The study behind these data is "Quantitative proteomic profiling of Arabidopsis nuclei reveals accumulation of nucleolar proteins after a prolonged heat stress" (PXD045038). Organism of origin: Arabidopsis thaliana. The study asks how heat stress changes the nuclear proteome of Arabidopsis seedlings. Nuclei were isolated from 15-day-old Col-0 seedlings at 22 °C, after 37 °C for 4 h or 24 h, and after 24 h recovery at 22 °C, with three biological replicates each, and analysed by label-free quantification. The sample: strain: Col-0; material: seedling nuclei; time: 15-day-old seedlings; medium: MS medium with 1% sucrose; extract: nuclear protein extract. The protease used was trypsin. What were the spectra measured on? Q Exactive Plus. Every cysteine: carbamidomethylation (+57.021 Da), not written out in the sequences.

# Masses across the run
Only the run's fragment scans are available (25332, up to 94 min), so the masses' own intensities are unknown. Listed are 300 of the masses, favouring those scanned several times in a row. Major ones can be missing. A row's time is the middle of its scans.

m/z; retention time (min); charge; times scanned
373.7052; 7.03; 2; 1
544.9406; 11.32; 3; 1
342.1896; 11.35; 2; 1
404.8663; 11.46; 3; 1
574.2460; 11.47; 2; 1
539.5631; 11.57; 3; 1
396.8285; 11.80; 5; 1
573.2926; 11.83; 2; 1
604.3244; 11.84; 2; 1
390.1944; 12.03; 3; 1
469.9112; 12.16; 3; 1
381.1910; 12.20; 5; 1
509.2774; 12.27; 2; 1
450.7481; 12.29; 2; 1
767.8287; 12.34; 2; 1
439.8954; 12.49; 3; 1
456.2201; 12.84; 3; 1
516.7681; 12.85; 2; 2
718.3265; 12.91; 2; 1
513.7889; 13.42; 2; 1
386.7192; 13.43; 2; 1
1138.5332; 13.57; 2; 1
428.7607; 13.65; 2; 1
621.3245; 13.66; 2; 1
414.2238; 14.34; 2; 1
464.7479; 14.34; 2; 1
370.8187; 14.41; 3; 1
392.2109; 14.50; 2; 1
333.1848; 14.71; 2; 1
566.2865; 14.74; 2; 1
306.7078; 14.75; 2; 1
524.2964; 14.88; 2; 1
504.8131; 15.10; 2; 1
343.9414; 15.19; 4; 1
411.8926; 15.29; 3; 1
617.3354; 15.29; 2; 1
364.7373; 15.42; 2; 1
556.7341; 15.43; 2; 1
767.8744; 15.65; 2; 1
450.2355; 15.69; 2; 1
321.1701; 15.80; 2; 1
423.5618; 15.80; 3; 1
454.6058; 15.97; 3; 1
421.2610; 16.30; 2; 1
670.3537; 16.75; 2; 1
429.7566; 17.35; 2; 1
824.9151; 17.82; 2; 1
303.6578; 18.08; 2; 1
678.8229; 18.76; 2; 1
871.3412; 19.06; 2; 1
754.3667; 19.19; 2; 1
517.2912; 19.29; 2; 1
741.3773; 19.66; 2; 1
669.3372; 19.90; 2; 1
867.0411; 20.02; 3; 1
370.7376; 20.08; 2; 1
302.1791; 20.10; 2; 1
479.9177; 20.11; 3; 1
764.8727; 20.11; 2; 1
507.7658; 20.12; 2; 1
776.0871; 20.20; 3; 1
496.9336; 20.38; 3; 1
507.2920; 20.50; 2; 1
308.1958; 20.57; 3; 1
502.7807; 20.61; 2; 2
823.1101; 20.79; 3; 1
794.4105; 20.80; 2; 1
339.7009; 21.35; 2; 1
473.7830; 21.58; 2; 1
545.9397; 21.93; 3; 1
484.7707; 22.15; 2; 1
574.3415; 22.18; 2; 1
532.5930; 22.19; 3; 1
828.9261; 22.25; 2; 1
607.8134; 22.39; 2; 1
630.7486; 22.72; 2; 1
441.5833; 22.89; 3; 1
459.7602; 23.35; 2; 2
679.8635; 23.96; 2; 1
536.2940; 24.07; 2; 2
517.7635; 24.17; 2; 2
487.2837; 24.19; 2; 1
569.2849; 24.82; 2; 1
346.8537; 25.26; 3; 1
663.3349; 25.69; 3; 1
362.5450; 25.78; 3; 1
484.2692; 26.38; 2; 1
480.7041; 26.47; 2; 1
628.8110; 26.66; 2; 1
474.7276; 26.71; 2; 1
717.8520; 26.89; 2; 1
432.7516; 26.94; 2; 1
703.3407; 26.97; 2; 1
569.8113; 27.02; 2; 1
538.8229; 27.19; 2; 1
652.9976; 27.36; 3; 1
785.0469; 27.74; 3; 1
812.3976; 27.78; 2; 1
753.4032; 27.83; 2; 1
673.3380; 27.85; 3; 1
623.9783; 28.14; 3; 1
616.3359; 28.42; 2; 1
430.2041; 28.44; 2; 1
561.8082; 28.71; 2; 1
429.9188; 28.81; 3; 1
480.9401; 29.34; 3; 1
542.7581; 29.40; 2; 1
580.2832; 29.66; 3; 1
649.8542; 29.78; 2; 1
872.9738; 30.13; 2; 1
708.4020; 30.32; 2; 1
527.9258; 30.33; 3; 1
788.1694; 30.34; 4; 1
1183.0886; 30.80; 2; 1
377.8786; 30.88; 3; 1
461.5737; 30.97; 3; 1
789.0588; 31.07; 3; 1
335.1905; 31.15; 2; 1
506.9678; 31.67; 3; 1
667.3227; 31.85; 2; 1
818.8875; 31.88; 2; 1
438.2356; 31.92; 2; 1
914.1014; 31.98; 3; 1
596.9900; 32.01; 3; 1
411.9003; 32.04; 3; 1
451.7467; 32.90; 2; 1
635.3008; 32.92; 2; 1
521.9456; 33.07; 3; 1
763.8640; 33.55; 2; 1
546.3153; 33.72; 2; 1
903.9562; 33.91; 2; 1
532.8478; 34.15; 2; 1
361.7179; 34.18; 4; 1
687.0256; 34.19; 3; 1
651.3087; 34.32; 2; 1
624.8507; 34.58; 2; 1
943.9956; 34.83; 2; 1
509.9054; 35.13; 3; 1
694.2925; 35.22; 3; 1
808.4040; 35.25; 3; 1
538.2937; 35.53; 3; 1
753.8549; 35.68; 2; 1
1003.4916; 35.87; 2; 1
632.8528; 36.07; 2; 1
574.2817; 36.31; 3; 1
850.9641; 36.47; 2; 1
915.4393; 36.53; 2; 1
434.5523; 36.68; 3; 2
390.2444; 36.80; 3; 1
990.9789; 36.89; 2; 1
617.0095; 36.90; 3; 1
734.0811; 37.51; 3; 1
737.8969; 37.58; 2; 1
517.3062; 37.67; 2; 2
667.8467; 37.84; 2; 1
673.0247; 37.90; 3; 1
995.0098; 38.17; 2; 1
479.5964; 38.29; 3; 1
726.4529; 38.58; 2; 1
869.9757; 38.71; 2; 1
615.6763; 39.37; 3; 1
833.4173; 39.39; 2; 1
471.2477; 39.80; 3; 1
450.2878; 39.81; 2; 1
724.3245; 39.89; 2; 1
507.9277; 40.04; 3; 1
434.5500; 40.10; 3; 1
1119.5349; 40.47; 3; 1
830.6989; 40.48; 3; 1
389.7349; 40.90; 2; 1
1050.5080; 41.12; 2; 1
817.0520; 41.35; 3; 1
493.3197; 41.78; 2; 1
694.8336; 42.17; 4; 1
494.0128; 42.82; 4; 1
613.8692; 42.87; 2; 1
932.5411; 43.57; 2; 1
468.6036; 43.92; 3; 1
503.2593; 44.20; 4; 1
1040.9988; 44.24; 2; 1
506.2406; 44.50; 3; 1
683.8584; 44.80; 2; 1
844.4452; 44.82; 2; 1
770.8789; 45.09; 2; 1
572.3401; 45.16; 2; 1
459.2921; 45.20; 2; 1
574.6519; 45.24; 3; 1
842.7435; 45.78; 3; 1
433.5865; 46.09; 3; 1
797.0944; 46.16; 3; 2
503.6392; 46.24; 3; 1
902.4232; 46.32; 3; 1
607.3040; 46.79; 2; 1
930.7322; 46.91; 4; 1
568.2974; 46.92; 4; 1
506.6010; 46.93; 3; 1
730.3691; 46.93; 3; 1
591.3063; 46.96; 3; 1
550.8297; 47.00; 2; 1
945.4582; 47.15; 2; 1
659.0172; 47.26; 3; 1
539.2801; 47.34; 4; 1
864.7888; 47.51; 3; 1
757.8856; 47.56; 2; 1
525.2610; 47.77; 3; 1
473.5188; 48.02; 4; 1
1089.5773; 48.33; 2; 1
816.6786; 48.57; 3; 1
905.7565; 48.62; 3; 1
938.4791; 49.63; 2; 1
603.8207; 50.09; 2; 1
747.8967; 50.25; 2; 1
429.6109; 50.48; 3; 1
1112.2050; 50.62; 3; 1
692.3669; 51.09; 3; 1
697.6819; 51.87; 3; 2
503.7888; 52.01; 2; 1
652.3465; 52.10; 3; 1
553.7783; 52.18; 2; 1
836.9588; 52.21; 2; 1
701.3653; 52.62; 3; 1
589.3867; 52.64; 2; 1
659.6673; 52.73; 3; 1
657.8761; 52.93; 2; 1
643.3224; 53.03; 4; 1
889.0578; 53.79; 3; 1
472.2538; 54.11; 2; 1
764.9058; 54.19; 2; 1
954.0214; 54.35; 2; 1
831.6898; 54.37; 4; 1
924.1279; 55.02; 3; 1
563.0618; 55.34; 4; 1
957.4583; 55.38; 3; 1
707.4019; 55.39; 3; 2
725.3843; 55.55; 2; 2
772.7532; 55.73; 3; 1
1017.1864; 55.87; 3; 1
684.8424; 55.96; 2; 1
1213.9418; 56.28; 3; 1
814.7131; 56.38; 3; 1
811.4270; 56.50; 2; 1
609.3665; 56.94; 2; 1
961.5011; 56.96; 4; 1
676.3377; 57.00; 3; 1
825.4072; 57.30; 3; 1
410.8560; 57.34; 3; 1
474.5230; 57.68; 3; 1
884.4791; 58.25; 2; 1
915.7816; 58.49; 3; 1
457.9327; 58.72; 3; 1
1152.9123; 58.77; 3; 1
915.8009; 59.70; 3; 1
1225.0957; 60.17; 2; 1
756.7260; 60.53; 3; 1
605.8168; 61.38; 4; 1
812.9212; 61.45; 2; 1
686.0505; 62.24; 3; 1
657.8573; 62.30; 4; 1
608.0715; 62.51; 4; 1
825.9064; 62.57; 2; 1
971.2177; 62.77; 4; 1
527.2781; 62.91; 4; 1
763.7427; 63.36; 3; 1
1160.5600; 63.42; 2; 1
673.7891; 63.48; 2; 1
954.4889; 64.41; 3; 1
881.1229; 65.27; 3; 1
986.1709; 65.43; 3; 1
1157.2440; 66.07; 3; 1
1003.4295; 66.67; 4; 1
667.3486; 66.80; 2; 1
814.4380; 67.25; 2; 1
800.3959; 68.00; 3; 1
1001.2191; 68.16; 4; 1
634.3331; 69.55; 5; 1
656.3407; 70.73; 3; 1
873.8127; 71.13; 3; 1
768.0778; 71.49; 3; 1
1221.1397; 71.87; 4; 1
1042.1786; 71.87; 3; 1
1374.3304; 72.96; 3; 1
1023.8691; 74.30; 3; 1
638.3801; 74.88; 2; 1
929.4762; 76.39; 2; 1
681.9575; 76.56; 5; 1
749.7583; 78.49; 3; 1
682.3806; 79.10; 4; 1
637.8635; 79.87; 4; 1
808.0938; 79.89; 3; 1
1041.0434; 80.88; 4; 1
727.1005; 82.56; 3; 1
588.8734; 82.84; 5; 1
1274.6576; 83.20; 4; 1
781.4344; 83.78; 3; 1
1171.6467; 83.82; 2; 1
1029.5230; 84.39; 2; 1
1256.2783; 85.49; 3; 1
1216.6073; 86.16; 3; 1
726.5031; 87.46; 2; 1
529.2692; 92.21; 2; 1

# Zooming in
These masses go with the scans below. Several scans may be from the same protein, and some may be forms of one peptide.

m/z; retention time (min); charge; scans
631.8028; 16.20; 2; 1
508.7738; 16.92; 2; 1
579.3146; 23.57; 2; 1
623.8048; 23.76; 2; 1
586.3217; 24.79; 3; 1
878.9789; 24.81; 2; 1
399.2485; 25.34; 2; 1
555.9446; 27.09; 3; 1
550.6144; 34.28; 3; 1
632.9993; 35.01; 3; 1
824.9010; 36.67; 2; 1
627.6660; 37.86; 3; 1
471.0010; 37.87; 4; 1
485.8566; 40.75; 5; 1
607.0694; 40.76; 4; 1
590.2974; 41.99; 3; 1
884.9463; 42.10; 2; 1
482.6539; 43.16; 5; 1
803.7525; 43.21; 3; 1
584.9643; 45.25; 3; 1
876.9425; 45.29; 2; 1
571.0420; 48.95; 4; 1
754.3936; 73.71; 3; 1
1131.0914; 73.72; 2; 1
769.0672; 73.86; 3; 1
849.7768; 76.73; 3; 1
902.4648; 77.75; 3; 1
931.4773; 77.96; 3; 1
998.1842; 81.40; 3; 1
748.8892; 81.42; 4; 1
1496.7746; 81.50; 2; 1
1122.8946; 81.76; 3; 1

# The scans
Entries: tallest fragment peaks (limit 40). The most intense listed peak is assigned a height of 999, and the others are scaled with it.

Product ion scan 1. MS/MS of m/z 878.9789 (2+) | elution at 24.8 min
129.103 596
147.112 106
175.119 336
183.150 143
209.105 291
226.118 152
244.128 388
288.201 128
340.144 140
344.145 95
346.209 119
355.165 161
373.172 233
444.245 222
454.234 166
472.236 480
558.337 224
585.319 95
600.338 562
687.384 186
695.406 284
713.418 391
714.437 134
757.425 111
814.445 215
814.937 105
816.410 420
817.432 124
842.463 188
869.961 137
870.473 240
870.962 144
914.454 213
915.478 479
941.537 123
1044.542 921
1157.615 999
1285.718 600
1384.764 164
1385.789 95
Plausible peptides: {"KDEVKIEVEENGVLR": 0.99}
Protein: 22.0 kDa heat shock protein (HSP22.0, Q38806)
Annotation: 175.119 y1, 288.201 y2, 558.337 y5, 687.384 y6, 816.410 y7, 915.478 y8, 1044.542 y9, 1157.615 y10, 1285.718 y11, 1384.764 y12, 757.425 y13^2+, 814.937 y14^2+, 244.128 b2, 373.172 b3, 472.236 b4, 600.338 b5, 713.418 b6, 842.463 b7, 941.537 b8, 226.118 b2-18, 355.165 b3-18, 454.234 b4-18, 695.406 b6-18, 444.245 a4, 869.961 precursor-18^2+, 870.473 precursor-17^2+, 344.145 int. DEV

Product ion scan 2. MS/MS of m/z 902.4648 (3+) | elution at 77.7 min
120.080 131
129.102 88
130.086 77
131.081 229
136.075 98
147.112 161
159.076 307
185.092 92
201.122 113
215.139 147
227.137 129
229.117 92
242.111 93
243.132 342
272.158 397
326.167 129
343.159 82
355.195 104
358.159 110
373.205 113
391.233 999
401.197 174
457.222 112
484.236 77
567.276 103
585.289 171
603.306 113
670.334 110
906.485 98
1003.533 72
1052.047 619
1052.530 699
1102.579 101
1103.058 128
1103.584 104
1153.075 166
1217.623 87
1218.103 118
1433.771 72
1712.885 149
Plausible peptides: {"SALETTPGSLLSDLWLDRFPDPFK": 0.90}
Protein: 22.0 kDa heat shock protein (HSP22.0, Q38806)
Annotation: 147.112 y1, 391.233 y3, 906.485 y7, 1433.771 y11, 1003.533 y17^2+, 1102.579 y19^2+, 1153.075 y20^2+, 1217.623 y21^2+, 159.076 b2, 272.158 b3, 401.197 b4, 603.306 b6, 1052.047 b19^2+, 129.102 y1-18, 130.086 y1-17, 484.236 b5-18, 585.289 b6-18, 131.081 a2, 201.122 int. SL, 229.117 int. DL, 343.159 int. TPGS, 120.080 immonium F

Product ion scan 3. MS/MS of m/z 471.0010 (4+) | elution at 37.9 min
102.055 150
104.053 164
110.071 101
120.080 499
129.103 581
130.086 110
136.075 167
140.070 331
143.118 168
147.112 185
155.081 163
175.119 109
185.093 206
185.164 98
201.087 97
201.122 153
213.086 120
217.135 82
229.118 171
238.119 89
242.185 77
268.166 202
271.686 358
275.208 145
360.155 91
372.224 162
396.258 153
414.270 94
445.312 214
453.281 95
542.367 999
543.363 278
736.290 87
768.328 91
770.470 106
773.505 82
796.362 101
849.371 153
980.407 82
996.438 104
Plausible peptides: {"ETAEGHEIMLDIPGLKK": 0.90}
Protein: 22.0 kDa heat shock protein (HSP22.0, Q38806)
Annotation: 147.112 y1, 275.208 y2, 445.312 y4, 542.367 y5, 271.686 y5^2+, 770.470 y7, 129.103 y1-18, 130.086 y1-17, 213.086 b2-18, 736.290 b7-18, 849.371 b8-18, 980.407 b9-18, 102.055 a1, 155.081 int. PG, 201.087 int. AE, 201.122 int. LD-28, 229.118 int. LD, 242.185 int. LK, 268.166 int. IPG, 396.258 int. PGLK, 104.053 immonium M, 110.071 immonium H

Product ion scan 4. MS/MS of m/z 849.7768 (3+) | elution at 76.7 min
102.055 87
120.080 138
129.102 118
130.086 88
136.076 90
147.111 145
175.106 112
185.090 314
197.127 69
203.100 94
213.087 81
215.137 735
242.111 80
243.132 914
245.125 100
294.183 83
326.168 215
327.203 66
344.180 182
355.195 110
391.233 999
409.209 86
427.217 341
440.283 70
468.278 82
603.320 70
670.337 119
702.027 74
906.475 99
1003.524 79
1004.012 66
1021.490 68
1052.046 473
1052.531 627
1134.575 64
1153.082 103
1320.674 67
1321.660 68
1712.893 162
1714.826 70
Compared with scan 2, the neutral mass is about 158.06 Da lighter. Recurring here: scan 2's y1, y3, y7, y17^2+ and y20^2+. Shifted by that mass: scan 2's b4 to 243.132 (b2 here).
Plausible peptides: {"LETTPGSLLSDLWLDRFPDPFK": 0.99}
Protein: 22.0 kDa heat shock protein (HSP22.0, Q38806)
Annotation: 147.111 y1, 294.183 y2, 391.233 y3, 603.320 y5, 906.475 y7, 1021.490 y8, 1134.575 y9, 1320.674 y10, 1003.524 y17^2+, 1052.046 y18^2+, 1153.082 y20^2+, 243.132 b2, 344.180 b3, 129.102 y1-18, 130.086 y1-17, 245.125 y4-17^2+, 326.168 b3-18, 427.217 b4-18, 215.137 a2, 175.106 int. TT-28, 185.090 int. PD-28, 203.100 int. TT, 213.087 int. PD, 242.111 int. PGS, 355.195 int. PGSL, 468.278 int. PGSLL, 102.055 immonium E, 120.080 immonium F

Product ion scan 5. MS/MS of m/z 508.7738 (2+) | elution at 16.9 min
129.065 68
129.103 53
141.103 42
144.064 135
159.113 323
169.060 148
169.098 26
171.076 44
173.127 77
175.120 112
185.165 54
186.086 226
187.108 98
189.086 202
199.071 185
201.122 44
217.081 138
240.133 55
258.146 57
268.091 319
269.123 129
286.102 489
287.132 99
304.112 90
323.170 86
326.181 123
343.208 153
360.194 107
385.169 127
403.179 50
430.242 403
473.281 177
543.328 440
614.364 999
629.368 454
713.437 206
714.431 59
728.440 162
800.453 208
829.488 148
Plausible peptides: {"DTSVALSPAR": 0.99}
Protein: 22.0 kDa heat shock protein (HSP22.0, Q38806)
Annotation: 175.120 y1, 343.208 y3, 430.242 y4, 543.328 y5, 614.364 y6, 713.437 y7, 800.453 y8, 217.081 b2, 304.112 b3, 403.179 b4, 326.181 y3-17, 199.071 b2-18, 286.102 b3-18, 385.169 b4-18, 189.086 a2, 141.103 int. PA-28, 159.113 int. SV-28, 169.098 int. PA, 173.127 int. LS-28, 187.108 int. SV, 201.122 int. LS, 240.133 int. SVA-18, 258.146 int. SVA
Likely co-fragmented peptide: GQTVGVIGAGR, 2+, precursor 507.79. Ions: 186.086 b2, 287.132 b3, 473.281 y5, 728.440 y8, 829.488 y9

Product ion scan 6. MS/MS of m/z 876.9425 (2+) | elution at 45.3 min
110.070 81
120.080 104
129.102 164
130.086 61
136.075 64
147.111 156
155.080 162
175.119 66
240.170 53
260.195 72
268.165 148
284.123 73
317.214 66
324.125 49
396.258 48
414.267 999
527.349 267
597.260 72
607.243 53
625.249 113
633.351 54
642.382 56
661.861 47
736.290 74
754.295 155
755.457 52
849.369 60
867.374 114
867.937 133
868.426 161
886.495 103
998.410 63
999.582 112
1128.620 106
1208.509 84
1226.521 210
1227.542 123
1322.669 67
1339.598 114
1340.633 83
Compared with scan 3, the neutral mass is about 128.10 Da lighter. Shared peaks include scan 3's y1. Shifted by that mass: scan 3's y4 to 317.214 (y3 here), y5 to 414.267 (y4 here).
Plausible peptides: {"ETAEGHEIMLDIPGLK": 0.99}
Protein: 22.0 kDa heat shock protein (HSP22.0, Q38806)
Annotation: 147.111 y1, 260.195 y2, 317.214 y3, 414.267 y4, 527.349 y5, 642.382 y6, 755.457 y7, 886.495 y8, 999.582 y9, 1128.620 y10, 633.351 y11^2+, 661.861 y12^2+, 625.249 b6, 754.295 b7, 867.374 b8, 998.410 b9, 1226.521 b11, 1339.598 b12, 129.102 y1-18, 130.086 y1-17, 396.258 y4-18, 284.123 b3-18, 607.243 b6-18, 736.290 b7-18, 849.369 b8-18, 1208.509 b11-18, 597.260 a6, 867.937 precursor-18^2+, 868.426 precursor-17^2+, 155.080 int. PG, 268.165 int. IPG, 324.125 int. EGH, 110.070 immonium H

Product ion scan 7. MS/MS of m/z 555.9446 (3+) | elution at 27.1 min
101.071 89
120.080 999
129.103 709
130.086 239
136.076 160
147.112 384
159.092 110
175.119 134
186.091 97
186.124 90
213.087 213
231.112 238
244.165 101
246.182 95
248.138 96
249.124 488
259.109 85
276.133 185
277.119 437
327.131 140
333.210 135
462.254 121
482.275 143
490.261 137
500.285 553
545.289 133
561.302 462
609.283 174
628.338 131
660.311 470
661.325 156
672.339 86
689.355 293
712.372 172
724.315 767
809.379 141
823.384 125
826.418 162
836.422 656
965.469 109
Plausible peptides: {"QFKLPDNVDM[Oxidation]ESVK": 0.99}
Protein: 22.0 kDa heat shock protein (HSP22.0, Q38806)
Annotation: 147.112 y1, 246.182 y2, 333.210 y3, 462.254 y4, 609.283 y5, 724.315 y6, 823.384 y7, 276.133 b2, 129.103 y1-18, 130.086 y1-17, 545.289 y5-64, 259.109 b2-17, 500.285 b4-17, 101.071 a1, 248.138 a2, 213.087 int. PD, 327.131 int. PDN, 120.080 immonium F
Likely co-fragmented peptide: FEFQAEVSR, 2+, precursor 556.77. Ions: 175.119 y1, 277.119 b2, 490.261 y4, 689.355 y6, 836.422 y7, 965.469 y8

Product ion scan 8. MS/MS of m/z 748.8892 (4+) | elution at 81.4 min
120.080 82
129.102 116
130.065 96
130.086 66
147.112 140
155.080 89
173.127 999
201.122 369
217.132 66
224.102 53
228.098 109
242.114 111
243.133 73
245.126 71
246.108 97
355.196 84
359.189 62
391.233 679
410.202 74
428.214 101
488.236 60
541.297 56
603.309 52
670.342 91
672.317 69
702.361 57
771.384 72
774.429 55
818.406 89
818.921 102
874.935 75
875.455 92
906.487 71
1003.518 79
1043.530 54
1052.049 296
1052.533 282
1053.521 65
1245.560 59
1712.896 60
Compared with scan 2, this peptide measures about 287.16 Da heavier. Shared peaks include scan 2's y1, y3, y7 and y17^2+.
Plausible peptides: {"SLSSALETTPGSLLSDLWLDRFPDPFK": 0.90}
Protein: 22.0 kDa heat shock protein (HSP22.0, Q38806)
Annotation: 147.112 y1, 391.233 y3, 603.309 y5, 906.487 y7, 818.406 y13^2+, 1003.518 y17^2+, 1052.049 y18^2+, 201.122 b2, 129.102 y1-18, 130.086 y1-17, 1043.530 y18-17^2+, 428.214 b5-18, 541.297 b6-18, 670.342 b7-18, 771.384 b8-18, 173.127 a2, 155.080 int. PG, 217.132 int. FP-28, 224.102 int. PGS-18, 228.098 int. SSA-18, 242.114 int. PGS, 243.133 int. LE, 245.126 int. FP, 246.108 int. SSA, 355.196 int. PGSL, 359.189 int. LSSA, 120.080 immonium F

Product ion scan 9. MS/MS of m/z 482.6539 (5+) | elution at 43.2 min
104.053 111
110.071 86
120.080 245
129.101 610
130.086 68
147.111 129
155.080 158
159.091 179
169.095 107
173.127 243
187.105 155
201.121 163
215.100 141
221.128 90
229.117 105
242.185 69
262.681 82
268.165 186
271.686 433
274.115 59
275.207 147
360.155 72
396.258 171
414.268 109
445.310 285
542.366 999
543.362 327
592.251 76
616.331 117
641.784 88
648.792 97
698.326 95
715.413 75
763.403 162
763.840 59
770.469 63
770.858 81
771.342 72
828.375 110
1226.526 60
Compared with scan 3, this peptide measures about 528.26 Da heavier. Shared peaks include scan 3's y1, y2, y4, y5, y5^2+ and y7.
Plausible peptides: {"VDWKETAEGHEIMLDIPGLKK": 0.90}
Protein: 22.0 kDa heat shock protein (HSP22.0, Q38806)
Annotation: 147.111 y1, 275.207 y2, 445.310 y4, 542.366 y5, 271.686 y5^2+, 770.469 y7, 215.100 b2, 641.784 b11^2+, 698.326 b12^2+, 763.840 b13^2+, 129.101 y1-18, 130.086 y1-17, 187.105 a2, 155.080 int. PG, 201.121 int. LD-28, 229.117 int. LD, 242.185 int. LK, 268.165 int. IPG, 360.155 int. MLD, 396.258 int. PGLK, 104.053 immonium M, 110.071 immonium H, 159.091 immonium W

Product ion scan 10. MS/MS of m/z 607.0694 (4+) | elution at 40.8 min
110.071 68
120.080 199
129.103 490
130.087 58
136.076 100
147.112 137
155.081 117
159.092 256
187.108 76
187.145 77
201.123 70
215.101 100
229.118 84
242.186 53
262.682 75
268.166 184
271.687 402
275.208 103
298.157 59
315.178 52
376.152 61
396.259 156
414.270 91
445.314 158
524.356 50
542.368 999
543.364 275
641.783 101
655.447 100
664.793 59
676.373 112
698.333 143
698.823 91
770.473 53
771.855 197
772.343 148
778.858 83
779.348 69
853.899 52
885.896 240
Relative to scan 9, the neutral mass is about 16.02 Da heavier. Recurring here: scan 9's b11^2+, b12^2+, y1, y2, y4, y5, y5^2+ and y7. Shifted by that mass, divided by the ion's charge: scan 9's b13^2+ to 771.855.
Plausible peptides: {"VDWKETAEGHEIM[Oxidation]LDIPGLKK": 0.99}
Protein: 22.0 kDa heat shock protein (HSP22.0, Q38806)
Annotation: 147.112 y1, 275.208 y2, 445.314 y4, 542.368 y5, 271.687 y5^2+, 655.447 y6, 770.473 y7, 215.101 b2, 641.783 b11^2+, 698.333 b12^2+, 771.855 b13^2+, 885.896 b15^2+, 129.103 y1-18, 130.087 y1-17, 187.108 a2, 155.081 int. PG, 201.123 int. LD-28, 229.118 int. LD, 242.186 int. LK, 268.166 int. IPG, 376.152 int. M[Oxidation]LD, 396.259 int. PGLK, 110.071 immonium H, 159.092 immonium W

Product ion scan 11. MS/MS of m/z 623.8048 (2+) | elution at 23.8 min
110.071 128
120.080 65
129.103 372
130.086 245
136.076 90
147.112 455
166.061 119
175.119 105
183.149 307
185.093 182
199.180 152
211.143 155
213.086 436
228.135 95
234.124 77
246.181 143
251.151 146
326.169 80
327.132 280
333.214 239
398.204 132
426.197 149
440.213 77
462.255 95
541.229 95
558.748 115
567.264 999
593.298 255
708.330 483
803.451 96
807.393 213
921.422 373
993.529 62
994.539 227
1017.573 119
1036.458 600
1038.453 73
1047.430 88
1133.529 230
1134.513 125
Against scan 7, this peptide measures about 419.22 Da lighter. Shared peaks include that scan's y1, y2, y3 and y4.
Plausible peptides: {"LPDNVDMESVK": 0.99}
Protein: 22.0 kDa heat shock protein (HSP22.0, Q38806)
Annotation: 147.112 y1, 246.181 y2, 333.214 y3, 462.255 y4, 593.298 y5, 708.330 y6, 807.393 y7, 921.422 y8, 1036.458 y9, 1133.529 y10, 567.264 y10^2+, 211.143 b2, 326.169 b3, 440.213 b4, 129.103 y1-18, 130.086 y1-17, 558.748 y10-17^2+, 183.149 a2, 185.093 int. PD-28, 213.086 int. PD, 327.132 int. PDN, 426.197 int. PDNV, 541.229 int. PDNVD

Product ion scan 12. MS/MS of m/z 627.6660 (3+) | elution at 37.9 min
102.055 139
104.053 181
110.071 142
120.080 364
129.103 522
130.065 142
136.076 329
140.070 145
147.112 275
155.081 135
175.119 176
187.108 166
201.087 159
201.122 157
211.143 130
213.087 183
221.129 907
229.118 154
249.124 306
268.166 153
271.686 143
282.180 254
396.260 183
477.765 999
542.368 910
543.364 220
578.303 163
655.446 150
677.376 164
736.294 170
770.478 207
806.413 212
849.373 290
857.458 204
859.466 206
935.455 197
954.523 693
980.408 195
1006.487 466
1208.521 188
Same neutral mass as scan 3, in a different charge state and at about the same time. Shared peaks include that scan's y1, y5, y5^2+ and y7.
Plausible peptides: {"ETAEGHEIMLDIPGLKK": 0.90}
Protein: 22.0 kDa heat shock protein (HSP22.0, Q38806)
Annotation: 147.112 y1, 542.368 y5, 271.686 y5^2+, 655.446 y6, 770.478 y7, 129.103 y1-18, 213.087 b2-18, 736.294 b7-18, 849.373 b8-18, 980.408 b9-18, 1208.521 b11-18, 102.055 a1, 268.166 int. IPG, 396.260 int. PGLK, 104.053 immonium M, 110.071 immonium H

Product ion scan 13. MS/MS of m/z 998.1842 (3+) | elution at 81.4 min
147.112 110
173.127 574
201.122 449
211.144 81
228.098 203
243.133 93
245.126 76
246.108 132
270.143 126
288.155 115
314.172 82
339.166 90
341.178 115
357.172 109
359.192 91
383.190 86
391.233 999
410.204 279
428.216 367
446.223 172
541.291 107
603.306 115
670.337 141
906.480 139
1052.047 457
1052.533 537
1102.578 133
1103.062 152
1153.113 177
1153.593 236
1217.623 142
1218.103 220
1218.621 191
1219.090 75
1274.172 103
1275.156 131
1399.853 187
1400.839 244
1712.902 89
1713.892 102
The same neutral mass as scan 8, in a different charge state and at about the same time. Recurring here: that scan's b2, y1, y3, y5, y7 and y18^2+.
Plausible peptides: {"SLSSALETTPGSLLSDLWLDRFPDPFK": 0.90}
Protein: 22.0 kDa heat shock protein (HSP22.0, Q38806)
Annotation: 147.112 y1, 391.233 y3, 603.306 y5, 906.480 y7, 1052.047 y18^2+, 1102.578 y19^2+, 1153.113 y20^2+, 1217.623 y21^2+, 1274.172 y22^2+, 201.122 b2, 288.155 b3, 446.223 b5, 270.143 b3-18, 357.172 b4-18, 428.216 b5-18, 541.291 b6-18, 670.337 b7-18, 173.127 a2, 228.098 int. SSA-18, 243.133 int. LE, 245.126 int. FP, 246.108 int. SSA, 314.172 int. ALE, 359.192 int. LSSA

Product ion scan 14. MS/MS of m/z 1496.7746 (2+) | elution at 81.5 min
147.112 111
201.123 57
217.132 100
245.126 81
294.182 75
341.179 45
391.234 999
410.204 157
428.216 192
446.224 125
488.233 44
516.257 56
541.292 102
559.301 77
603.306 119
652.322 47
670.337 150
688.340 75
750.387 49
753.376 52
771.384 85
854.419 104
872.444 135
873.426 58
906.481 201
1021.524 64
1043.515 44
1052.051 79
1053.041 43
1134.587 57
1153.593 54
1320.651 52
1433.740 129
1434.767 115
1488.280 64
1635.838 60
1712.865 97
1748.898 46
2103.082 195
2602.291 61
Same neutral mass as scan 13, in a different charge state and at about the same time. Shared peaks include that scan's b2, b5, y1, y3, y5, y7 and y18^2+.
Plausible peptides: {"SLSSALETTPGSLLSDLWLDRFPDPFK": 0.99}
Protein: 22.0 kDa heat shock protein (HSP22.0, Q38806)
Annotation: 147.112 y1, 294.182 y2, 391.234 y3, 603.306 y5, 750.387 y6, 906.481 y7, 1021.524 y8, 1134.587 y9, 1320.651 y10, 1433.740 y11, 1635.838 y13, 1748.898 y14, 2103.082 y18, 1052.051 y18^2+, 201.123 b2, 446.224 b5, 559.301 b6, 688.340 b7, 2602.291 b24, 1043.515 y18-17^2+, 428.216 b5-18, 541.292 b6-18, 670.337 b7-18, 771.384 b8-18, 872.444 b9-18, 1488.280 precursor-17^2+, 217.132 int. FP-28, 245.126 int. FP, 516.257 int. DRFP

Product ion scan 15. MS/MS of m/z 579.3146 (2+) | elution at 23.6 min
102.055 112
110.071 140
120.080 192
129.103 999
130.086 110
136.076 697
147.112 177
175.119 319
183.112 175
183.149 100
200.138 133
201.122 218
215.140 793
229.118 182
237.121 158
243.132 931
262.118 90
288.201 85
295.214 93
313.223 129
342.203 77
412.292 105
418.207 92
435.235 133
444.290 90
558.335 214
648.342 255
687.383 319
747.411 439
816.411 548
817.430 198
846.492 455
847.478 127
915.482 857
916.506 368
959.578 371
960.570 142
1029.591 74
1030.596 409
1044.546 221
Against scan 1, this peptide measures about 599.33 Da lighter. Recurring here: that scan's y1, y2, y5, y6, y7, y8 and y9. Shifted by that mass: that scan's b7 to 243.132 (b2 here), b8 to 342.203 (b3 here).
Plausible peptides: {"IEVEENGVLR": 0.99}
Protein: 22.0 kDa heat shock protein (HSP22.0, Q38806)
Annotation: 175.119 y1, 288.201 y2, 444.290 y4, 558.335 y5, 687.383 y6, 816.411 y7, 915.482 y8, 1044.546 y9, 243.132 b2, 342.203 b3, 215.140 a2, 102.055 immonium E

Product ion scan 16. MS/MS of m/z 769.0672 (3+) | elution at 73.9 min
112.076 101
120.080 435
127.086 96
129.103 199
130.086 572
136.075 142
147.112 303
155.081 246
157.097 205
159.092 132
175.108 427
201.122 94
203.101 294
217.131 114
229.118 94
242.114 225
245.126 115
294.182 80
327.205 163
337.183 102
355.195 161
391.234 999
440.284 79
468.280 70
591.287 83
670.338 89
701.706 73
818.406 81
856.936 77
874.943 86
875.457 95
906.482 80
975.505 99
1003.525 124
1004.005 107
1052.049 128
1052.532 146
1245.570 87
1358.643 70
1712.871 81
Against scan 4, the neutral mass is about 242.13 Da lighter. Shared peaks include scan 4's y1, y2, y3, y7, y17^2+ and y18^2+.
Plausible peptides: {"TTPGSLLSDLWLDRFPDPFK": 0.90}
Protein: 22.0 kDa heat shock protein (HSP22.0, Q38806)
Annotation: 147.112 y1, 294.182 y2, 391.234 y3, 906.482 y7, 818.406 y13^2+, 874.943 y14^2+, 1003.525 y17^2+, 1052.049 y18^2+, 203.101 b2, 129.103 y1-18, 130.086 y1-17, 175.108 a2, 127.086 int. PG-28, 155.081 int. PG, 201.122 int. SL, 217.131 int. FP-28, 229.118 int. DL, 242.114 int. PGS, 245.126 int. FP, 355.195 int. PGSL, 468.280 int. PGSLL, 120.080 immonium F, 159.092 immonium W

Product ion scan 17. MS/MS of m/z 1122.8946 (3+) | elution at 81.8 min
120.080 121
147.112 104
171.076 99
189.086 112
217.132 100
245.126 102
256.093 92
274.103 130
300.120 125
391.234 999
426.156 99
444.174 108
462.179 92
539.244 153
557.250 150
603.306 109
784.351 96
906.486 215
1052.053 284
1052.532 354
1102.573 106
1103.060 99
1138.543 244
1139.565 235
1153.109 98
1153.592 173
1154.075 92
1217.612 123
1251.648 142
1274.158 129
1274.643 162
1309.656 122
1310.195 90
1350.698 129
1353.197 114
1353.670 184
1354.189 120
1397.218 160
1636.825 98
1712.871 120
Against scan 14, this peptide measures about 374.13 Da heavier. The peaks in common include that scan's y1, y3, y5, y7 and y18^2+.
Plausible peptides: {"TSEGSLSSALETTPGSLLSDLWLDRFPDPFK": 0.90}
Protein: 22.0 kDa heat shock protein (HSP22.0, Q38806)
Annotation: 147.112 y1, 391.234 y3, 603.306 y5, 906.486 y7, 1052.053 y18^2+, 1102.573 y19^2+, 1153.109 y20^2+, 1217.612 y21^2+, 1274.158 y22^2+, 1309.656 y23^2+, 1353.197 y24^2+, 189.086 b2, 462.179 b5, 171.076 b2-18, 300.120 b3-18, 444.174 b5-18, 557.250 b6-18, 217.132 int. FP-28, 245.126 int. FP, 256.093 int. SEG-18, 274.103 int. SEG, 120.080 immonium F

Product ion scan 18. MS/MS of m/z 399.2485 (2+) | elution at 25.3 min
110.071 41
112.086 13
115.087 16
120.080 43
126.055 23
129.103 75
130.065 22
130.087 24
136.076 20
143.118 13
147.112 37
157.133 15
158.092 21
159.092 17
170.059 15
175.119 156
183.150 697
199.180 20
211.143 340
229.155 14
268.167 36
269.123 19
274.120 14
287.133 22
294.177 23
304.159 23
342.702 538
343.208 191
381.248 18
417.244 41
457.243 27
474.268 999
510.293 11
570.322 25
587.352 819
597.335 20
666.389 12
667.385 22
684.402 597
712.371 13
Plausible peptides: {"IPLGLER": 0.99}
Protein: 22.0 kDa heat shock protein (HSP22.0, Q38806)
Annotation: 175.119 y1, 304.159 y2, 417.244 y3, 474.268 y4, 587.352 y5, 294.177 y5^2+, 684.402 y6, 342.702 y6^2+, 211.143 b2, 381.248 b4, 158.092 y1-17, 287.133 y2-17, 457.243 y4-17, 570.322 y5-17, 666.389 y6-18, 667.385 y6-17, 183.150 a2, 268.167 int. PLG, 510.293 int. PLGLE, 112.086 immonium R-17

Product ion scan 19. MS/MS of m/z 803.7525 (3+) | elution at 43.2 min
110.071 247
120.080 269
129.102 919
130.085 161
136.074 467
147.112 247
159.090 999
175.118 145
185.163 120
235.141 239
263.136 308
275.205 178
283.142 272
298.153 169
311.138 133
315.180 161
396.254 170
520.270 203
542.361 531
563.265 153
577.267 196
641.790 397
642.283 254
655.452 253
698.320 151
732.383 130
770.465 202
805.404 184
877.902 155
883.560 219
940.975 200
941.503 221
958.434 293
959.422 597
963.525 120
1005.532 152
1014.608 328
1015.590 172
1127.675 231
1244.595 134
Same neutral mass as scan 9, at another charge and at about the same time. Recurring here: that scan's b11^2+, b12^2+, y1, y2, y5 and y7.
Plausible peptides: {"VDWKETAEGHEIMLDIPGLKK": 0.99}
Protein: 22.0 kDa heat shock protein (HSP22.0, Q38806)
Annotation: 147.112 y1, 275.205 y2, 542.361 y5, 655.452 y6, 770.465 y7, 883.560 y8, 1014.608 y9, 1127.675 y10, 940.975 y17^2+, 732.383 y19^3+, 577.267 b10^2+, 641.790 b11^2+, 698.320 b12^2+, 877.902 b15^2+, 129.102 y1-18, 130.085 y1-17, 315.180 int. WK, 110.071 immonium H, 159.090 immonium W

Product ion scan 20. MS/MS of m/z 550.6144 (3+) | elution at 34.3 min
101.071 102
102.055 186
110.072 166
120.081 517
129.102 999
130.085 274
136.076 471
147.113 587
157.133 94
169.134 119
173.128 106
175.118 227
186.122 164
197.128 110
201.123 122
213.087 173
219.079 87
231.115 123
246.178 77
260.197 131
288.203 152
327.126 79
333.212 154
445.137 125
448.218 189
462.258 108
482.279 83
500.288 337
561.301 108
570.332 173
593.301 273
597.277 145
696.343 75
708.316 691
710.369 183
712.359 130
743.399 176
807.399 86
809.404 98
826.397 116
Relative to scan 7, this peptide measures about 15.99 Da lighter. Shared peaks include that scan's y1, y2, y3 and y4. Shifted by that mass: that scan's y5 to 593.301, y6 to 708.316, y7 to 807.399.
Plausible peptides: {"QFKLPDNVDMESVK": 0.99}
Protein: 22.0 kDa heat shock protein (HSP22.0, Q38806)
Annotation: 147.113 y1, 246.178 y2, 333.212 y3, 462.258 y4, 593.301 y5, 708.316 y6, 807.399 y7, 129.102 y1-18, 130.085 y1-17, 500.288 b4-17, 712.359 b6-17, 826.397 b7-17, 101.071 a1, 213.087 int. PD, 102.055 immonium E, 120.081 immonium F

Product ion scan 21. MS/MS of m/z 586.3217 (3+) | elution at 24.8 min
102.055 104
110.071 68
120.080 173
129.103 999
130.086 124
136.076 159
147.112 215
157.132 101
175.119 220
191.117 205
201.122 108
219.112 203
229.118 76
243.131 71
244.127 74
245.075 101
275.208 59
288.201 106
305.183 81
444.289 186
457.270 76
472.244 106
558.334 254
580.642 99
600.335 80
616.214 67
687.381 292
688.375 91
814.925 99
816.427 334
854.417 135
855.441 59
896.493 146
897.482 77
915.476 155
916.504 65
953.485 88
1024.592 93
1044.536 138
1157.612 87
The same neutral mass as scan 1, in a different charge state and at about the same time. The peaks in common include that scan's y2, y5, y6, y7, y8, y9, y10 and y14^2+.
Plausible peptides: {"KDEVKIEVEENGVLR": 0.99}
Protein: 22.0 kDa heat shock protein (HSP22.0, Q38806)
Annotation: 175.119 y1, 288.201 y2, 444.289 y4, 558.334 y5, 687.381 y6, 816.427 y7, 915.476 y8, 1044.536 y9, 1157.612 y10, 814.925 y14^2+, 244.127 b2, 472.244 b4, 600.335 b5, 897.482 y8-18, 580.642 precursor-17^3+, 102.055 immonium E

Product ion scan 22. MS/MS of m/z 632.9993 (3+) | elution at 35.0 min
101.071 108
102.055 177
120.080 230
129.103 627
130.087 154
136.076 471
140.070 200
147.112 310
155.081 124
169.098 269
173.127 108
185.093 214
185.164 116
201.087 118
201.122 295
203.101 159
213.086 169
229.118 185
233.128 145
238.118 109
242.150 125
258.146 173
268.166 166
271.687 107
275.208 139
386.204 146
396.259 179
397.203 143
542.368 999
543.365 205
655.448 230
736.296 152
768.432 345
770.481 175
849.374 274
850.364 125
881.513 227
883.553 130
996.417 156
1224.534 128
Against scan 12, the neutral mass is about 16.00 Da heavier. The peaks in common include that scan's y1, y5, y5^2+, y6 and y7.
Plausible peptides: {"ETAEGHEIM[Oxidation]LDIPGLKK": 0.90}
Protein: 22.0 kDa heat shock protein (HSP22.0, Q38806)
Annotation: 147.112 y1, 275.208 y2, 542.368 y5, 271.687 y5^2+, 655.448 y6, 770.481 y7, 883.553 y8, 129.103 y1-18, 130.087 y1-17, 213.086 b2-18, 736.296 b7-18, 849.374 b8-18, 996.417 b9-18, 1224.534 b11-18, 102.055 a1, 203.101 a2, 155.081 int. PG, 201.087 int. AE, 201.122 int. LD-28, 229.118 int. LD, 268.166 int. IPG, 396.259 int. PGLK

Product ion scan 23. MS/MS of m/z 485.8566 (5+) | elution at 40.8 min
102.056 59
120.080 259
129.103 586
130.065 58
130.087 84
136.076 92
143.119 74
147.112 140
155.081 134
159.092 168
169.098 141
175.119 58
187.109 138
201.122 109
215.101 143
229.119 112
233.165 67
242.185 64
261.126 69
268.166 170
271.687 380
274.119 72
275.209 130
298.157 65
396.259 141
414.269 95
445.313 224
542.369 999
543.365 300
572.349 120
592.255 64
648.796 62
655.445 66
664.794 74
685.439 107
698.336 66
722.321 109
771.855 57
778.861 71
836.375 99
Same neutral mass as scan 10, at another charge and at about the same time. Shared peaks include that scan's b12^2+, b13^2+, y1, y2, y4, y5, y5^2+ and y6.
Plausible peptides: {"VDWKETAEGHEIM[Oxidation]LDIPGLKK": 0.90}
Protein: 22.0 kDa heat shock protein (HSP22.0, Q38806)
Annotation: 147.112 y1, 275.209 y2, 445.313 y4, 542.369 y5, 271.687 y5^2+, 655.445 y6, 572.349 y10^2+, 215.101 b2, 698.336 b12^2+, 771.855 b13^2+, 129.103 y1-18, 130.087 y1-17, 187.109 a2, 155.081 int. PG, 201.122 int. LD-28, 229.119 int. LD, 242.185 int. LK, 261.126 int. IM[Oxidation], 268.166 int. IPG, 396.259 int. PGLK, 102.056 immonium E, 159.092 immonium W

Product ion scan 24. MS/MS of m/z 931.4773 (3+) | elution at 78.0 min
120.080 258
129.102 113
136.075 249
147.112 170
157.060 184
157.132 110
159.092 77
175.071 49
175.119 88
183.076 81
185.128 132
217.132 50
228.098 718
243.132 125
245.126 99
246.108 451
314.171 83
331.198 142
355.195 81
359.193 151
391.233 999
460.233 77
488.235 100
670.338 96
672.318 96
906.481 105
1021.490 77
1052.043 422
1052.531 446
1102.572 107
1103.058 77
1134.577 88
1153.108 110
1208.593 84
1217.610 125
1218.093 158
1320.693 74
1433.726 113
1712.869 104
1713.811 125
Compared with scan 2, the neutral mass is about 87.04 Da heavier. Shared peaks include scan 2's y1, y3, y7, y19^2+ and y21^2+. Moved by the same mass: that scan's b2 to 246.108 (b3 here), b3 to 359.193 (b4 here), b4 to 488.235 (b5 here).
Plausible peptides: {"SSALETTPGSLLSDLWLDRFPDPFK": 0.90}
Protein: 22.0 kDa heat shock protein (HSP22.0, Q38806)
Annotation: 147.112 y1, 391.233 y3, 906.481 y7, 1134.577 y9, 1320.693 y10, 1052.043 y18^2+, 1102.572 y19^2+, 1153.108 y20^2+, 1217.610 y21^2+, 175.071 b2, 246.108 b3, 359.193 b4, 488.235 b5, 129.102 y1-18, 1208.593 y21-18^2+, 157.060 b2-18, 228.098 b3-18, 672.318 b7-18, 331.198 a4, 157.132 int. AL-28, 185.128 int. AL, 217.132 int. FP-28, 243.132 int. LE, 245.126 int. FP, 314.171 int. ALE, 355.195 int. PGSL, 120.080 immonium F, 159.092 immonium W

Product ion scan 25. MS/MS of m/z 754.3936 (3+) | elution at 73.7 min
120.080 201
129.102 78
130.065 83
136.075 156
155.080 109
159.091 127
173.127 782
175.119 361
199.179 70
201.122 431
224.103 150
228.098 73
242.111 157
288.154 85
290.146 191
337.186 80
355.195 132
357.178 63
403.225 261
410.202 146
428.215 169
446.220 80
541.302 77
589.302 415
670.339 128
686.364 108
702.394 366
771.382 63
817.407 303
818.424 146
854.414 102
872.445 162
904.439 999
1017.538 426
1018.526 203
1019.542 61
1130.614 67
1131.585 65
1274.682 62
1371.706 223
Relative to scan 8, the neutral mass is about 731.37 Da lighter. Recurring here: that scan's b2. Shifted by that mass, divided by the ion's charge: scan 8's y7 to 175.119 (y1 here), y18^2+ to 686.364 (y12^2+ here).
Plausible peptides: {"SLSSALETTPGSLLSDLWLDR": 0.99}
Protein: 22.0 kDa heat shock protein (HSP22.0, Q38806)
Annotation: 175.119 y1, 290.146 y2, 403.225 y3, 589.302 y4, 702.394 y5, 817.407 y6, 904.439 y7, 1017.538 y8, 1130.614 y9, 1274.682 y11, 1371.706 y12, 686.364 y12^2+, 201.122 b2, 288.154 b3, 446.220 b5, 357.178 b4-18, 428.215 b5-18, 541.302 b6-18, 670.339 b7-18, 771.382 b8-18, 872.445 b9-18, 173.127 a2, 155.080 int. PG, 224.103 int. PGS-18, 242.111 int. PGS, 355.195 int. PGSL, 159.091 immonium W

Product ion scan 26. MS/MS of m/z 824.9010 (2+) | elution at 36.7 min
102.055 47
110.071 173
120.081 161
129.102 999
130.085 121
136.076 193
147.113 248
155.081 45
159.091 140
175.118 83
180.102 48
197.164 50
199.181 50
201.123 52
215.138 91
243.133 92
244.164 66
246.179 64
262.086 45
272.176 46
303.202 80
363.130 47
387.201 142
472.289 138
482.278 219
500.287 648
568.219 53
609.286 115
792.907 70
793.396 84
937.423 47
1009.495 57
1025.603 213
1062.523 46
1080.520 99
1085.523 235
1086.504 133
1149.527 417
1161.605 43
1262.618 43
Against scan 7, the neutral mass is about 17.02 Da lighter. Shared peaks include that scan's y1, y2 and y5.
Plausible peptides: {"[Gln->pyro-Glu]-QFKLPDNVDM[Oxidation]ESVK": 0.90}
Protein: 22.0 kDa heat shock protein (HSP22.0, Q38806)
Annotation: 147.113 y1, 246.179 y2, 609.286 y5, 937.423 y8, 1149.527 y10, 1262.618 y11, 387.201 b3, 500.287 b4, 129.102 y1-18, 130.085 y1-17, 482.278 b4-18, 472.289 a4, 102.055 immonium E, 120.081 immonium F

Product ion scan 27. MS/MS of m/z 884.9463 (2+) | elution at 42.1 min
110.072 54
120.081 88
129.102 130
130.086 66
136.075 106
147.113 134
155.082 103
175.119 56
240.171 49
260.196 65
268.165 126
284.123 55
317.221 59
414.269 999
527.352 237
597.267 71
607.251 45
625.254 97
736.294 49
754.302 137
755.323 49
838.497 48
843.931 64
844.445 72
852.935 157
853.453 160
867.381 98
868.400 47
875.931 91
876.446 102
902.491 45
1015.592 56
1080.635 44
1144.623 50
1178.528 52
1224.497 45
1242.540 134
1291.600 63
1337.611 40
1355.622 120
Relative to scan 6, this peptide measures about 16.01 Da heavier. Shared peaks include that scan's b6, b7, b8, y1, y2, y3, y4 and y5. Shifted by that mass: that scan's b11 to 1242.540, b12 to 1355.622, y8 to 902.491, y9 to 1015.592, y10 to 1144.623.
Plausible peptides: {"ETAEGHEIM[Oxidation]LDIPGLK": 0.99}
Protein: 22.0 kDa heat shock protein (HSP22.0, Q38806)
Annotation: 147.113 y1, 260.196 y2, 317.221 y3, 414.269 y4, 527.352 y5, 902.491 y8, 1015.592 y9, 1144.623 y10, 625.254 b6, 754.302 b7, 867.381 b8, 1242.540 b11, 1355.622 b12, 129.102 y1-18, 130.086 y1-17, 838.497 y8-64, 284.123 b3-18, 607.251 b6-18, 736.294 b7-18, 1178.528 b11-64, 1224.497 b11-18, 1337.611 b12-18, 852.935 precursor-64^2+, 875.931 precursor-18^2+, 876.446 precursor-17^2+, 155.082 int. PG, 268.165 int. IPG, 110.072 immonium H

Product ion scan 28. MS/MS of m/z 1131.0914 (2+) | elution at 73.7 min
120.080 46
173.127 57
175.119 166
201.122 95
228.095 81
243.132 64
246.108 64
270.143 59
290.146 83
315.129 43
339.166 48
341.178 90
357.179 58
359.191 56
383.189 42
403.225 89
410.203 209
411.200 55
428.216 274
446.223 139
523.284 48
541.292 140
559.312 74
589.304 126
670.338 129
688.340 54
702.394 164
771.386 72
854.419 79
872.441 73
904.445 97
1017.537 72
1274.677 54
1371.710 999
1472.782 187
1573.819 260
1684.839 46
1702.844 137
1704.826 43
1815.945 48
The same neutral mass as scan 25, at another charge and at about the same time. Shared peaks include that scan's y2, y3, y4, y5, y7, y8, y11 and y12.
Plausible peptides: {"SLSSALETTPGSLLSDLWLDR": 0.99}
Protein: 22.0 kDa heat shock protein (HSP22.0, Q38806)
Annotation: 175.119 y1, 290.146 y2, 403.225 y3, 589.304 y4, 702.394 y5, 904.445 y7, 1017.537 y8, 1274.677 y11, 1371.710 y12, 1472.782 y13, 1573.819 y14, 1702.844 y15, 1815.945 y16, 201.122 b2, 446.223 b5, 559.312 b6, 688.340 b7, 1684.839 y15-18, 270.143 b3-18, 357.179 b4-18, 428.216 b5-18, 541.292 b6-18, 670.338 b7-18, 771.386 b8-18, 872.441 b9-18, 173.127 a2, 228.095 int. SSA-18, 243.132 int. LE, 246.108 int. SSA, 359.191 int. LSSA

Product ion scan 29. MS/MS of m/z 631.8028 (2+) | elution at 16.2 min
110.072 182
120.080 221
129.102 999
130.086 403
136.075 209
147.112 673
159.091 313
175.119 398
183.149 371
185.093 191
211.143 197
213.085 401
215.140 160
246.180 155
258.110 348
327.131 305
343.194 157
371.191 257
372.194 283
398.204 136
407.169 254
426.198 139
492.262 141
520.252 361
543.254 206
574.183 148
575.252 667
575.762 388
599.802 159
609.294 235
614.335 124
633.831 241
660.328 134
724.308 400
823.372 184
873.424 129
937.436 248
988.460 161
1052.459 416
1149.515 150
Relative to scan 11, this peptide measures about 16.00 Da heavier. Recurring here: scan 11's b2, y1 and y2. Moved by the same mass: that scan's y5 to 609.294, y7 to 823.372, y8 to 937.436, y9 to 1052.459, y10 to 1149.515.
Plausible peptides: {"LPDNVDM[Oxidation]ESVK": 0.99}
Protein: 22.0 kDa heat shock protein (HSP22.0, Q38806)
Annotation: 147.112 y1, 246.180 y2, 609.294 y5, 724.308 y6, 823.372 y7, 937.436 y8, 1052.459 y9, 1149.515 y10, 575.252 y10^2+, 211.143 b2, 129.102 y1-18, 130.086 y1-17, 873.424 y8-64, 543.254 y10-64^2+, 183.149 a2, 599.802 precursor-64^2+, 327.131 int. PDN, 426.198 int. PDNV

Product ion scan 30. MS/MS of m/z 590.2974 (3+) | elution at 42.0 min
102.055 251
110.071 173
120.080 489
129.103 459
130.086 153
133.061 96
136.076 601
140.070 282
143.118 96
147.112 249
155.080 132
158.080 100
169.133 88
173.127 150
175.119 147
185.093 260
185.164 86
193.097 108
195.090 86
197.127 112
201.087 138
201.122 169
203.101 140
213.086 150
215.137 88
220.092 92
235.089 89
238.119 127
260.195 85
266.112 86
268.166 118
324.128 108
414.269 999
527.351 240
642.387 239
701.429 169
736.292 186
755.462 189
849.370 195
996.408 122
The same neutral mass as scan 27, in a different charge state and at about the same time. Recurring here: scan 27's y1, y2, y4 and y5.
Plausible peptides: {"ETAEGHEIM[Oxidation]LDIPGLK": 0.90}
Protein: 22.0 kDa heat shock protein (HSP22.0, Q38806)
Annotation: 147.112 y1, 260.195 y2, 414.269 y4, 527.351 y5, 755.462 y7, 129.103 y1-18, 130.086 y1-17, 213.086 b2-18, 736.292 b7-18, 849.370 b8-18, 996.408 b9-18, 102.055 a1, 203.101 a2, 155.080 int. PG, 201.087 int. AE, 268.166 int. IPG, 324.128 int. EGH, 110.071 immonium H

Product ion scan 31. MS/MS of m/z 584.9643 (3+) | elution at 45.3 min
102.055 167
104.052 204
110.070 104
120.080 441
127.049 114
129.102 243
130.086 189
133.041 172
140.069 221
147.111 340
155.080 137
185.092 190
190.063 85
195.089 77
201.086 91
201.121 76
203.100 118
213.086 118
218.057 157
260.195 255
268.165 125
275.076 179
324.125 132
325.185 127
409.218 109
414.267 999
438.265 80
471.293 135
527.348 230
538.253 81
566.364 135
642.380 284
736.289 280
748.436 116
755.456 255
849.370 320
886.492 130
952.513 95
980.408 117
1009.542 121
The same neutral mass as scan 6, in a different charge state and at about the same time. Shared peaks include that scan's y1, y2, y4, y5, y6, y7 and y8.
Plausible peptides: {"ETAEGHEIMLDIPGLK": 0.90}
Protein: 22.0 kDa heat shock protein (HSP22.0, Q38806)
Annotation: 147.111 y1, 260.195 y2, 414.267 y4, 527.348 y5, 642.380 y6, 755.456 y7, 886.492 y8, 129.102 y1-18, 130.086 y1-17, 213.086 b2-18, 736.289 b7-18, 849.370 b8-18, 980.408 b9-18, 102.055 a1, 203.100 a2, 155.080 int. PG, 201.086 int. AE, 268.165 int. IPG, 324.125 int. EGH, 104.052 immonium M, 110.070 immonium H

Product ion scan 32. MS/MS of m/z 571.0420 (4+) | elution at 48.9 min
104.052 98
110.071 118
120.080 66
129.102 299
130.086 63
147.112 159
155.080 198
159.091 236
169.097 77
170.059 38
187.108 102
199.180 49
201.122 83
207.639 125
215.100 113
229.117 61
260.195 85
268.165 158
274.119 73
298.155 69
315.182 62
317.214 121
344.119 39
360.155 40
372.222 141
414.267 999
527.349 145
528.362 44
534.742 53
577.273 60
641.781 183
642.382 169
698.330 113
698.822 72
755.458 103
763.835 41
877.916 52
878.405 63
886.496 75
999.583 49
Against scan 9, this peptide measures about 128.09 Da lighter. The peaks in common include that scan's b2, b11^2+, b12^2+, b13^2+ and y1. Moved by the same mass, divided by the ion's charge: that scan's y4 to 317.214 (y3 here), y5 to 414.267 (y4 here), y5^2+ to 207.639 (y4^2+ here), y7 to 642.382 (y6 here).
Plausible peptides: {"VDWKETAEGHEIMLDIPGLK": 0.99}
Protein: 22.0 kDa heat shock protein (HSP22.0, Q38806)
Annotation: 147.112 y1, 260.195 y2, 317.214 y3, 414.267 y4, 207.639 y4^2+, 527.349 y5, 642.382 y6, 755.458 y7, 886.496 y8, 999.583 y9, 215.100 b2, 577.273 b10^2+, 641.781 b11^2+, 698.330 b12^2+, 763.835 b13^2+, 877.916 b15^2+, 129.102 y1-18, 130.086 y1-17, 187.108 a2, 155.080 int. PG, 201.122 int. LD-28, 229.117 int. LD, 268.165 int. IPG, 360.155 int. MLD, 104.052 immonium M, 110.071 immonium H, 159.091 immonium W

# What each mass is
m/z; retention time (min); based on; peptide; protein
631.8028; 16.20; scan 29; LPDNVDM[Oxidation]ESVK; HSP22.0
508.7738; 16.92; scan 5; DTSVALSPAR; HSP22.0
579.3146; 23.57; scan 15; IEVEENGVLR; HSP22.0
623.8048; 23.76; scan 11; LPDNVDMESVK; HSP22.0
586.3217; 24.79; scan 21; KDEVKIEVEENGVLR; HSP22.0
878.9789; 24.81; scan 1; KDEVKIEVEENGVLR; HSP22.0
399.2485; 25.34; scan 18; IPLGLER; HSP22.0
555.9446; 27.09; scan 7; QFKLPDNVDM[Oxidation]ESVK; HSP22.0
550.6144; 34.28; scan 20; QFKLPDNVDMESVK; HSP22.0
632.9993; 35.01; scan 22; ETAEGHEIM[Oxidation]LDIPGLKK; HSP22.0
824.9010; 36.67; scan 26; [Gln->pyro-Glu]-QFKLPDNVDM[Oxidation]ESVK; HSP22.0
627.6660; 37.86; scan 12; ETAEGHEIMLDIPGLKK; HSP22.0
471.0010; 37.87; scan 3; ETAEGHEIMLDIPGLKK; HSP22.0
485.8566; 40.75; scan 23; VDWKETAEGHEIM[Oxidation]LDIPGLKK; HSP22.0
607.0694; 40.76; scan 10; VDWKETAEGHEIM[Oxidation]LDIPGLKK; HSP22.0
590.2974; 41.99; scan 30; ETAEGHEIM[Oxidation]LDIPGLK; HSP22.0
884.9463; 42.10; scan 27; ETAEGHEIM[Oxidation]LDIPGLK; HSP22.0
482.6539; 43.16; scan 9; VDWKETAEGHEIMLDIPGLKK; HSP22.0
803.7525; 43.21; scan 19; VDWKETAEGHEIMLDIPGLKK; HSP22.0
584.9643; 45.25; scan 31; ETAEGHEIMLDIPGLK; HSP22.0
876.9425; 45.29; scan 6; ETAEGHEIMLDIPGLK; HSP22.0
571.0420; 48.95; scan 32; VDWKETAEGHEIMLDIPGLK; HSP22.0
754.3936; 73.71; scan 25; SLSSALETTPGSLLSDLWLDR; HSP22.0
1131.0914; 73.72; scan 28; SLSSALETTPGSLLSDLWLDR; HSP22.0
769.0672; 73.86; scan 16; TTPGSLLSDLWLDRFPDPFK; HSP22.0
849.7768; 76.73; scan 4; LETTPGSLLSDLWLDRFPDPFK; HSP22.0
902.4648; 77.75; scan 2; SALETTPGSLLSDLWLDRFPDPFK; HSP22.0
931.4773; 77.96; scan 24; SSALETTPGSLLSDLWLDRFPDPFK; HSP22.0
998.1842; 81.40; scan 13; SLSSALETTPGSLLSDLWLDRFPDPFK; HSP22.0
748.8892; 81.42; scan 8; SLSSALETTPGSLLSDLWLDRFPDPFK; HSP22.0
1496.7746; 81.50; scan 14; SLSSALETTPGSLLSDLWLDRFPDPFK; HSP22.0
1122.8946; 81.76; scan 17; TSEGSLSSALETTPGSLLSDLWLDRFPDPFK; HSP22.0

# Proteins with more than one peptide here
- Scans 1, 2, 3, 4, 5, 6, 7, 8, 9, 10, 11, 12, 13, 14, 15, 16, 17, 18, 19, 20, 21, 22, 23, 24, 25, 26, 27, 28, 29, 30, 31 and 32: 17 peptides of 22.0 kDa heat shock protein (HSP22.0, Q38806). These scans cover residues 21-51, 56-107 and 136-149 of its 195 residues.